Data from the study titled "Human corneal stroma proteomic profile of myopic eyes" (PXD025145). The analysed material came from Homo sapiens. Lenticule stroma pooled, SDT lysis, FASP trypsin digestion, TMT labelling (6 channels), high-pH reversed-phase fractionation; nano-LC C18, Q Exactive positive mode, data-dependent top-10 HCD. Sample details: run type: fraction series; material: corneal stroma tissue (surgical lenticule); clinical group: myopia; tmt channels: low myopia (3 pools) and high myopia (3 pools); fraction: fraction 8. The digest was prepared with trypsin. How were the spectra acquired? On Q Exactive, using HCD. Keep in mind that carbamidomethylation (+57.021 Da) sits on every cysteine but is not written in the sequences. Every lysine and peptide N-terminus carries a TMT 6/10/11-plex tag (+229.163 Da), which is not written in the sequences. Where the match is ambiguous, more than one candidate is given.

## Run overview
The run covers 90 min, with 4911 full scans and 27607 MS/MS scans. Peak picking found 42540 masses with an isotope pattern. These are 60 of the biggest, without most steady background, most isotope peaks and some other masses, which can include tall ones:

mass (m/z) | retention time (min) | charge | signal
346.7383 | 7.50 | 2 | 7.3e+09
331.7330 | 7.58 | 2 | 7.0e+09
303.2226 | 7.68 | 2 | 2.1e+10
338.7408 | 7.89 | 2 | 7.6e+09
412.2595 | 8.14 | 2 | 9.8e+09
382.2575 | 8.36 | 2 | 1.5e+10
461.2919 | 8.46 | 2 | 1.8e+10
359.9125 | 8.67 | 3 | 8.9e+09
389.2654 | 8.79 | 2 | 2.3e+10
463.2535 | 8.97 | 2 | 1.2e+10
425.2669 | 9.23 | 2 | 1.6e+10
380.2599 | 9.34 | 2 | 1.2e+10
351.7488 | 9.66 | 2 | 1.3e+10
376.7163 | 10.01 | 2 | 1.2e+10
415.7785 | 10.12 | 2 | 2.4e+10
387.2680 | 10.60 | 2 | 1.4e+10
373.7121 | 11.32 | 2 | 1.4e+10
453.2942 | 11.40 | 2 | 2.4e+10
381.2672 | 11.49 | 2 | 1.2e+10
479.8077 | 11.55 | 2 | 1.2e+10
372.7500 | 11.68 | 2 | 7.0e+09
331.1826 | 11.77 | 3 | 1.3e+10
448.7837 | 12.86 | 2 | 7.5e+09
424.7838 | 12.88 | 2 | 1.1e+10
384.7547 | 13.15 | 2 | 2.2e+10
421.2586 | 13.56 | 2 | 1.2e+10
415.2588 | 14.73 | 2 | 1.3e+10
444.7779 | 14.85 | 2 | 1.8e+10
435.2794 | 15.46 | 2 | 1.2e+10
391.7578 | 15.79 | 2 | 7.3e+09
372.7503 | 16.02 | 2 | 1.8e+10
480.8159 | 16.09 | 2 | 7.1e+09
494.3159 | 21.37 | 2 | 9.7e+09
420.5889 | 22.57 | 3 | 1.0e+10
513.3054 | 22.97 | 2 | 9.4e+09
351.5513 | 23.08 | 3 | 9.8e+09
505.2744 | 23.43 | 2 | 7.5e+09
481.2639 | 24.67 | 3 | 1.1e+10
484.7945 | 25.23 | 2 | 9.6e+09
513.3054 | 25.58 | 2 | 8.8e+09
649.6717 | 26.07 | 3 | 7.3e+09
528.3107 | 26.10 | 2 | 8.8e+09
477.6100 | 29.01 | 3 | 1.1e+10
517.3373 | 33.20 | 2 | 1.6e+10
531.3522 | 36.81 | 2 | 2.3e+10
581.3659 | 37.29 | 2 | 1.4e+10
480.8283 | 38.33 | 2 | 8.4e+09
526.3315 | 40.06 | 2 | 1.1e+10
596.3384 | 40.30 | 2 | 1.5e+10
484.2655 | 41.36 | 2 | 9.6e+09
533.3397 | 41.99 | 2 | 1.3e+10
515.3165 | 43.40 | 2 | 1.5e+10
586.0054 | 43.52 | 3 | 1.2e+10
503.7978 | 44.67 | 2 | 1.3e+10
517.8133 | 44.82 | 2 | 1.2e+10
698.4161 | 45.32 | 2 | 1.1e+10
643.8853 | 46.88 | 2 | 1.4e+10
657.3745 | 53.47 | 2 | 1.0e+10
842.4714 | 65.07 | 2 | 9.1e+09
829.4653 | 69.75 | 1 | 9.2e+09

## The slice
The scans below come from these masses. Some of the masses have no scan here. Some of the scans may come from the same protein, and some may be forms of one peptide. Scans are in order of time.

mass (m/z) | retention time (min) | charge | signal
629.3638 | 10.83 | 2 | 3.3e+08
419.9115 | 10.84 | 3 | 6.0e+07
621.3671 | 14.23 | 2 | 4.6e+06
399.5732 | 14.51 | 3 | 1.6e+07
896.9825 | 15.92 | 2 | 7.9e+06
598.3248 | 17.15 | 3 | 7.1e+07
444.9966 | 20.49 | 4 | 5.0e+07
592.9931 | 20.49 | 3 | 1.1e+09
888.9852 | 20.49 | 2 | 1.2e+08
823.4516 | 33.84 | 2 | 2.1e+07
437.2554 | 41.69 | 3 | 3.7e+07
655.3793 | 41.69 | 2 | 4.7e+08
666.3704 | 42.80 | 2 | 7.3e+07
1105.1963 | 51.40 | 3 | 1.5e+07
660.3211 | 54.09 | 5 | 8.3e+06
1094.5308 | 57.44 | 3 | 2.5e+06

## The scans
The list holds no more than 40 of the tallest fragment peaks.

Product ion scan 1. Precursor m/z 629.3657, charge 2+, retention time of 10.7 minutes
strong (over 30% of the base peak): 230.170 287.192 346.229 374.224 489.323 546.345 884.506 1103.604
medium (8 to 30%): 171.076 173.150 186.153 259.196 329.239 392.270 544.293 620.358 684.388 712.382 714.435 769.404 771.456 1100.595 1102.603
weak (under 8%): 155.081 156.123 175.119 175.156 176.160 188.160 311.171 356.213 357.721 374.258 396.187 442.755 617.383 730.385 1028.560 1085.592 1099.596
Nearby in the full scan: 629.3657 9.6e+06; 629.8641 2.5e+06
Hits: {"GSP[+15.9949]GPAGP[+15.9949]K": "90%"}
Peak identities:
155.081	internal GP
171.076	internal P[+15.9949]G
230.170	whole tag
259.196	a(1)
287.192	b(1)
346.229	a(2)
356.213	b(2)-18
357.721	y(5)^2
374.224	b(2)
396.187	internal P[+15.9949]GPAG
442.755	y(7)^2
489.323	y(2)
544.293	b(4)
546.345	y(3)
617.383	y(4)
620.358	parent-18^2
684.388	a(6)
712.382	b(6)
714.435	y(5)
769.404	b(7)
771.456	y(6)
884.506	y(7)

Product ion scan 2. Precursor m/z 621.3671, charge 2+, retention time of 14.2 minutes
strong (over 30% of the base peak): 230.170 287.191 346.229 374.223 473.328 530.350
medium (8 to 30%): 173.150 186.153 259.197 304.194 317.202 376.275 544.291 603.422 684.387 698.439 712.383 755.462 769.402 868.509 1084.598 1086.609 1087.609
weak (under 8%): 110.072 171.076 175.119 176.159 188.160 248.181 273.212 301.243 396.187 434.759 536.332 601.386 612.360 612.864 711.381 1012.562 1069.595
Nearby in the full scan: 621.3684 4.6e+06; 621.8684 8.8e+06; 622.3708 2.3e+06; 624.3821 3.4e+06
Compared with scan 1, this peptide measures about 16.00 Da lighter. The peaks in common include that scan's b(1), b(2), b(4), b(6) and b(7). Shifted by that mass: scan 1's y(2) to 473.328, y(3) to 530.350, y(4) to 601.386, y(5) to 698.439, y(6) to 755.462.
Hits: {"GSP[+15.9949]GPAGPK": "90%"}
Peak identities:
171.076	internal P[+15.9949]G
230.170	whole tag
259.197	a(1)
287.191	b(1)
346.229	a(2)
374.223	b(2)
376.275	y(1)
396.187	internal P[+15.9949]GPAG
434.759	y(7)^2
473.328	y(2)
530.350	y(3)
544.291	b(4)
601.386	y(4)
612.360	parent-18^2
612.864	parent-18^2 isotope
684.387	a(6)
698.439	y(5)
712.383	b(6)
755.462	y(6)
769.402	b(7)
868.509	y(7)

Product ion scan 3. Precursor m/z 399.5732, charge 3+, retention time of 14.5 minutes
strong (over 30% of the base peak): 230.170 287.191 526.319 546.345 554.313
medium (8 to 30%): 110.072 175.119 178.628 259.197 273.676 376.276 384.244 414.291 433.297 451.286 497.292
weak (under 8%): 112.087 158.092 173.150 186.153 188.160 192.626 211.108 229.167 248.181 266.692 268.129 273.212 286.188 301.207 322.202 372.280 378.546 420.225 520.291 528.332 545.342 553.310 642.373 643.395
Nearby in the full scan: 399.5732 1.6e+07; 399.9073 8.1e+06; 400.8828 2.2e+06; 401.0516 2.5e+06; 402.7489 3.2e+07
Hits: {"GPP[+15.9949]GPP[+15.9949]GK": "90%"}
Peak identities:
211.108	internal PP[+15.9949]
230.170	whole tag
259.197	a(1)
268.129	internal PP[+15.9949]G
273.676	y(3)^2
287.191	b(1)
322.202	y(4)^2
376.276	y(1)
384.244	b(2)
433.297	y(2)
497.292	b(3)
526.319	a(4)
528.332	y(3)-18
546.345	y(3)
554.313	b(4)
643.395	y(4)

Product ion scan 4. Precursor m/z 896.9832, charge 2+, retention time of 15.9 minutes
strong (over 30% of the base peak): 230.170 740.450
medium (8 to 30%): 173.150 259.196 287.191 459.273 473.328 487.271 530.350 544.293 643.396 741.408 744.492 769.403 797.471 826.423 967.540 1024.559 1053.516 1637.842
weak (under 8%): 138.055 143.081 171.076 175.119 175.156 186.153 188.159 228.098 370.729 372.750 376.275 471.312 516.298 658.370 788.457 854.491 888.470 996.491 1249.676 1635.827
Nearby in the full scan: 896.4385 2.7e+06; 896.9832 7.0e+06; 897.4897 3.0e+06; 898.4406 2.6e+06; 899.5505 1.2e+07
Hits: {"GP[+15.9949]SGPQGP[+15.9949]GGPP[+15.9949]GPK": "75%", "something unlisted": "25%"}
Peak identities:
143.081	internal GP[+15.9949]-28
171.076	internal GP[+15.9949]
228.098	internal GP[+15.9949]G
230.170	whole tag
259.196	a(1)
287.191	b(1)
376.275	y(1)
459.273	a(3)
473.328	y(2)
487.271	b(3)
516.298	a(4)
530.350	y(3)
544.293	b(4)
643.396	y(4)
740.450	y(5)
741.408	a(6)
769.403	b(6)
797.471	y(6)
826.423	b(7)
854.491	y(7)
888.470	parent-17^2
967.540	y(8)
996.491	b(9)
1024.559	y(9)
1053.516	b(10)
1249.676	y(11)

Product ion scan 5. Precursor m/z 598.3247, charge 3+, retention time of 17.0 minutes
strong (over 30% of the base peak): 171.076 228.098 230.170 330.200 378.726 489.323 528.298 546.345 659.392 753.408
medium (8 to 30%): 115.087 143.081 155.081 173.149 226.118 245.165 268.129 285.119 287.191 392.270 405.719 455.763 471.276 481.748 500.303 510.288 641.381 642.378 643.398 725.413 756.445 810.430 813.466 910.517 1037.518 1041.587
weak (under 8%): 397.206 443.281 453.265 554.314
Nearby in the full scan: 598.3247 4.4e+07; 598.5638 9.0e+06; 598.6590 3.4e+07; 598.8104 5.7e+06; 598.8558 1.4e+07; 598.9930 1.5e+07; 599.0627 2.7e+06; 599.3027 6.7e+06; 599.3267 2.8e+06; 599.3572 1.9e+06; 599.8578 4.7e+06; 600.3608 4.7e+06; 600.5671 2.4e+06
Hits: {"GPSGPQGP[+15.9949]GGPP[+15.9949]GP[+15.9949]K": "75%", "something unlisted": "25%"}
Peak identities:
143.081	internal GP[+15.9949]-28
155.081	internal GP
171.076	internal GP[+15.9949]
226.118	internal PQ
228.098	internal GP[+15.9949]G
230.170	whole tag
245.165	y(2)^2
268.129	internal GPP[+15.9949]
285.119	internal GP[+15.9949]GG
287.191	b(1)
330.200	y(4)^2
378.726	y(5)^2
443.281	a(3)
453.265	b(3)-18
471.276	b(3)
489.323	y(2)
500.303	a(4)
510.288	b(4)-18
528.298	b(4)
546.345	y(3)
641.381	y(4)-18
659.392	y(4)
725.413	a(6)
753.408	b(6)
756.445	y(5)
810.430	b(7)
813.466	y(6)
1037.518	b(10)

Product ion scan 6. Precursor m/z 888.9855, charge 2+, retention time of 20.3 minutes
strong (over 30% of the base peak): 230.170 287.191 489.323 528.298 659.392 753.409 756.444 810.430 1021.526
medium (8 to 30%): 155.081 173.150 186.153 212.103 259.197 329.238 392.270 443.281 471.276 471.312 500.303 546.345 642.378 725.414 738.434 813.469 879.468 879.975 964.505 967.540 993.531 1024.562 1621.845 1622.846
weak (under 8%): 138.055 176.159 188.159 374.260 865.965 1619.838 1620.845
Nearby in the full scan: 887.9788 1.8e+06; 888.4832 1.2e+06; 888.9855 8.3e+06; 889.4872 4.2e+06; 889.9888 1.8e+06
Hits: {"GPSGPQGPGGPP[+15.9949]GP[+15.9949]K": "90%"}
Peak identities:
155.081	internal GP
212.103	internal GPG
230.170	whole tag
259.197	a(1)
287.191	b(1)
443.281	a(3)
471.276	b(3)
471.312	y(2)-18
489.323	y(2)
500.303	a(4)
528.298	b(4)
546.345	y(3)
659.392	y(4)
725.414	a(6)
753.409	b(6)
756.444	y(5)
810.430	b(7)
813.469	y(6)
879.975	parent-18^2
964.505	b(9)
967.540	y(8)
993.531	a(10)
1021.526	b(10)
1024.562	y(9)

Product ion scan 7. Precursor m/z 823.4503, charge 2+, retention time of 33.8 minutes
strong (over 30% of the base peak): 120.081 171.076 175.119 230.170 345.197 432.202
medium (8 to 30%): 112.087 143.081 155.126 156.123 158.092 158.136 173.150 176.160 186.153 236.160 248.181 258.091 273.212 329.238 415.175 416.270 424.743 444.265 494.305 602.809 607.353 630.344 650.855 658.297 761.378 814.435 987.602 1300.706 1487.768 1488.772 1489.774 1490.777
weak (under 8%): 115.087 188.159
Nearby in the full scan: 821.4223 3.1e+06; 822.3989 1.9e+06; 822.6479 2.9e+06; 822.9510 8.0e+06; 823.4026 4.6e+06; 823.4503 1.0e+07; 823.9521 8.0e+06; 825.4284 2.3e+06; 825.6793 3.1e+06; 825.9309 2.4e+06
Hits: {"DVWKPEPCR picked at isotope +1": "99%"}
Peak identities:
112.087	immonium R-17
158.092	y(1)-17
175.119	y(1)
230.170	whole tag
258.091	internal PC
345.197	b(1)
415.175	y(3)-17
416.270	a(2)
432.202	y(3)
444.265	b(2)
494.305	b(4)^2
607.353	b(6)^2
630.344	b(3)
650.855	y(8)^2
658.297	y(5)
814.435	parent-17^2
987.602	b(4)
1300.706	y(8)

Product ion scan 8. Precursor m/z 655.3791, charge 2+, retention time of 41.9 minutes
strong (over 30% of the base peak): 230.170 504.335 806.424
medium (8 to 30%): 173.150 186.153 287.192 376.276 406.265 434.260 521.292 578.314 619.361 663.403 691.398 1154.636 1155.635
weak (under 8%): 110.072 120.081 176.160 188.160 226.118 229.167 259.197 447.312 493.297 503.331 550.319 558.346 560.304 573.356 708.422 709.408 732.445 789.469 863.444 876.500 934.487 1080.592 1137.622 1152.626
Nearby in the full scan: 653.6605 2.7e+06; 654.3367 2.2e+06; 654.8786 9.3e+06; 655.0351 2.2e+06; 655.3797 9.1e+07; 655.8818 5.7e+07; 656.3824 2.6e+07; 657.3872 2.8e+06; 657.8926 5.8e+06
Hits: {"GFSGLDGAK": "99%"}
Peak identities:
120.081	immonium F
230.170	whole tag
259.197	a(1)
287.192	b(1)
376.276	y(1)
406.265	a(2)
434.260	b(2)
447.312	y(2)
493.297	a(3)
504.335	y(3)
521.292	b(3)
550.319	a(4)
560.304	b(4)-18
578.314	b(4)
619.361	y(4)
663.403	a(5)
691.398	b(5)
732.445	y(5)
789.469	y(6)
806.424	b(6)
863.444	b(7)
876.500	y(7)
934.487	b(8)

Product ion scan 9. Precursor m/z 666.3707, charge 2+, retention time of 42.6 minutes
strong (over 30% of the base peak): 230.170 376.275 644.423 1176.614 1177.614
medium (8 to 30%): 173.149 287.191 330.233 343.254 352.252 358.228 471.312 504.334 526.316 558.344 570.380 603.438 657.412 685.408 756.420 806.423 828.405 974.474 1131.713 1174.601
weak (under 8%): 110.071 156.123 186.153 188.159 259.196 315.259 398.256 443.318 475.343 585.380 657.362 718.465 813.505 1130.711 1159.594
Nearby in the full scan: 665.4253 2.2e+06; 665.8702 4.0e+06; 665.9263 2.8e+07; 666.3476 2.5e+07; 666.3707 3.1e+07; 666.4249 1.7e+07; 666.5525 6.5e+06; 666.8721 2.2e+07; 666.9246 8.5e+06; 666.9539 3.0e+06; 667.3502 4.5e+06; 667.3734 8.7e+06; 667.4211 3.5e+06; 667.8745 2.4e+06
Hits: {"GFSGLDGAK + a sodium ion in place of a proton (+21.982 Da) (site open)": "40%", "something unlisted": "60%"}
Peak identities:
230.170	whole tag
259.196	a(1)
287.191	b(1)
376.275	y(1)
504.334	y(3)
657.362	parent-18^2
828.405	b(6)

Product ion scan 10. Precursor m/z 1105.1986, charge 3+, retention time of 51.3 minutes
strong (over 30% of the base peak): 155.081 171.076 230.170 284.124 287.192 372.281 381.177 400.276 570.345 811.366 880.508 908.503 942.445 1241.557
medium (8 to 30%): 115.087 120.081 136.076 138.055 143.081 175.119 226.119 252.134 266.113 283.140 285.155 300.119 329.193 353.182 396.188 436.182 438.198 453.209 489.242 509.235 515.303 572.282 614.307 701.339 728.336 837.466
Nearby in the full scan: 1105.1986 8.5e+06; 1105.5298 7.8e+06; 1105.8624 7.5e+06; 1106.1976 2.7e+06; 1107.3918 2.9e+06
Hits: {"GLP[+15.9949]GPP[+15.9949]GAP[+15.9949]GPQGFQGPPGEP[+15.9949]GEP[+15.9949]GASGPMGPR": "30%", "something unlisted": "70%"}
Peak identities:
120.081	immonium F
143.081	internal P[+15.9949]G-28
155.081	internal GP
171.076	internal P[+15.9949]G
175.119	y(1)
226.119	internal PQ
230.170	whole tag
252.134	internal GPP
266.113	internal PGE-18
283.140	internal GPQ
284.124	internal PGE
287.192	b(1)
300.119	internal GEP[+15.9949]
329.193	y(3)
372.281	a(2)
381.177	internal P[+15.9949]GPP[+15.9949]
396.188	internal P[+15.9949]GPQ
400.276	b(2)
438.198	internal P[+15.9949]GPP[+15.9949]G
453.209	internal P[+15.9949]GPQG
509.235	internal P[+15.9949]GPP[+15.9949]GA
570.345	b(4)
614.307	y(6)
701.339	y(7)
811.366	y(17)^2
837.466	b(7)
880.508	a(8)
908.503	b(8)
942.445	y(10)
1241.557	y(13)

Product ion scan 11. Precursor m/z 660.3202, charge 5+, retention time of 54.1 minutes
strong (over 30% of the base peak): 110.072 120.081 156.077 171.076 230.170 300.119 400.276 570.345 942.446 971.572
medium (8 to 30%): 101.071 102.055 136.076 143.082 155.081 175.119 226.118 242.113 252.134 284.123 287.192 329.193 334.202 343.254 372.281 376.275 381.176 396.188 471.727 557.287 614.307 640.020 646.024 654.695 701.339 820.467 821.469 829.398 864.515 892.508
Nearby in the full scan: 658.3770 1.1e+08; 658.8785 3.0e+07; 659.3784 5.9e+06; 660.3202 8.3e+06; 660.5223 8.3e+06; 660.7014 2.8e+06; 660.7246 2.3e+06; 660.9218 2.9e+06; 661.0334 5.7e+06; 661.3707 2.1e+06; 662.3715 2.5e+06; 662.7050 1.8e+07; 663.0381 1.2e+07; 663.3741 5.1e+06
Hits: {"GLP[+15.9949]GPPGAP[+15.9949]GPQGFQGPPGEP[+15.9949]GEP[+15.9949]GASGPMGPR": "15%", "GLP[+15.9949]GPPGAP[+15.9949]GPQGFQGPP[+15.9949]GEPGEP[+15.9949]GASGPMGPR": "15%", "GLP[+15.9949]GPPGAPGPQGFQGPP[+15.9949]GEP[+15.9949]GEP[+15.9949]GASGPMGPR": "10%", "something unlisted": "60%"}
Peak identities under the best match:
101.071	immonium Q
102.055	immonium E
120.081	immonium F
143.082	internal P[+15.9949]G-28
155.081	internal GP
171.076	internal P[+15.9949]G
175.119	y(1)
226.118	internal PQ
230.170	whole tag
242.113	internal GAP[+15.9949]
252.134	internal GPP
284.123	internal PGE
287.192	b(1)
300.119	internal GEP[+15.9949]
329.193	y(3)
372.281	a(2)
381.176	internal PPGE
396.188	internal P[+15.9949]GPQ
400.276	b(2)
471.727	y(10)^2
557.287	y(5)
570.345	b(4)
614.307	y(6)
701.339	y(7)
821.469	b(7)
829.398	y(9)
864.515	a(8)
892.508	b(8)
942.446	y(10)

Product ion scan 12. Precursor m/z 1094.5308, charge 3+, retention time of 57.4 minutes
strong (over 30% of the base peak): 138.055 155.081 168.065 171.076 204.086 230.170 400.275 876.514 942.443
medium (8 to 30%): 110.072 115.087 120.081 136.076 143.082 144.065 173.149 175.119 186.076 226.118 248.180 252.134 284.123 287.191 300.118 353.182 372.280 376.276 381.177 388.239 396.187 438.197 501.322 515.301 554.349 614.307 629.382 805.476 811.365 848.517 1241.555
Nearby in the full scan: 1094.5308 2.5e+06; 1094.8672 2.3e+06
Hits: {"GLPGPPGAP[+15.9949]GPQGFQGPPGEP[+15.9949]GEP[+15.9949]GASGPMGPR": "25%", "GLPGPPGAPGPQGFQGPP[+15.9949]GEP[+15.9949]GEP[+15.9949]GASGPMGPR": "5%", "something unlisted": "70%"}
Peak identities under the best match:
120.081	immonium F
175.119	y(1)
226.118	internal PGA
230.170	whole tag
252.134	internal PGP
284.123	internal PGE
287.191	b(1)
300.118	internal GEP[+15.9949]
372.280	a(2)
381.177	internal PPGE
396.187	internal P[+15.9949]GPQ
400.275	b(2)
554.349	b(4)
614.307	y(6)
805.476	b(7)
811.365	y(17)^2
848.517	a(8)
876.514	b(8)
942.443	y(10)
1241.555	y(13)

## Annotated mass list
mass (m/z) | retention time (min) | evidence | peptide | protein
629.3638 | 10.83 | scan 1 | GSP[+15.9949]GPAGP[+15.9949]K | COL1A1
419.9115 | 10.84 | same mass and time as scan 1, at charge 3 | GSP[+15.9949]GPAGP[+15.9949]K | COL1A1
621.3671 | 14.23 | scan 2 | GSP[+15.9949]GPAGPK | COL1A1
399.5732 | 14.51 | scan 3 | GPP[+15.9949]GPP[+15.9949]GK | COL1A1 (or a close relative)
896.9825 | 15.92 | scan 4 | GP[+15.9949]SGPQGP[+15.9949]GGPP[+15.9949]GPK (uncertain) | COL1A1, if the peptide is right
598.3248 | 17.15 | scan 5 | GPSGPQGP[+15.9949]GGPP[+15.9949]GP[+15.9949]K (uncertain) | COL1A1, if the peptide is right
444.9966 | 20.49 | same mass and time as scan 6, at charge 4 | GPSGPQGPGGPP[+15.9949]GP[+15.9949]K | COL1A1
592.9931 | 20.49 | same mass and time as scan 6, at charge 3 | GPSGPQGPGGPP[+15.9949]GP[+15.9949]K | COL1A1
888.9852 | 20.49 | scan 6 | GPSGPQGPGGPP[+15.9949]GP[+15.9949]K | COL1A1
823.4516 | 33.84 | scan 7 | DVWKPEPCR picked at isotope +1 | COL1A1 (or a close relative)
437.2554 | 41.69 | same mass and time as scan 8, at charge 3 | GFSGLDGAK | COL1A1
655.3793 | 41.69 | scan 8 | GFSGLDGAK | COL1A1
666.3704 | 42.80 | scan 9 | GFSGLDGAK with a sodium ion in place of a proton (+21.982 Da) (unlocalised) (only a guess) | COL1A1, if the peptide is right
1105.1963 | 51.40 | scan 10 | GLP[+15.9949]GPP[+15.9949]GAP[+15.9949]GPQGFQGPPGEP[+15.9949]GEP[+15.9949]GASGPMGPR (only a guess) | COL1A1, if the peptide is right
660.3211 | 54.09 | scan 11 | GLP[+15.9949]GPPGAP[+15.9949]GPQGFQGPPGEP[+15.9949]GEP[+15.9949]GASGPMGPR (only a guess) | COL1A1, if the peptide is right
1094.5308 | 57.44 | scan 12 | GLPGPPGAP[+15.9949]GPQGFQGPPGEP[+15.9949]GEP[+15.9949]GASGPMGPR (only a guess) | COL1A1, if the peptide is right

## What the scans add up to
- Scans 1, 2, 3, 6, 7 and 8: 5 peptides of Collagen alpha-1(I) chain (COL1A1, P02452). These scans cover residues 51-59, 221-228, 269-277, 416-430 and 512-520 of its 1464 residues. 2 of the peptides could also come from a close relative. Scans 4, 5, 9, 10, 11 and 12 may belong here too.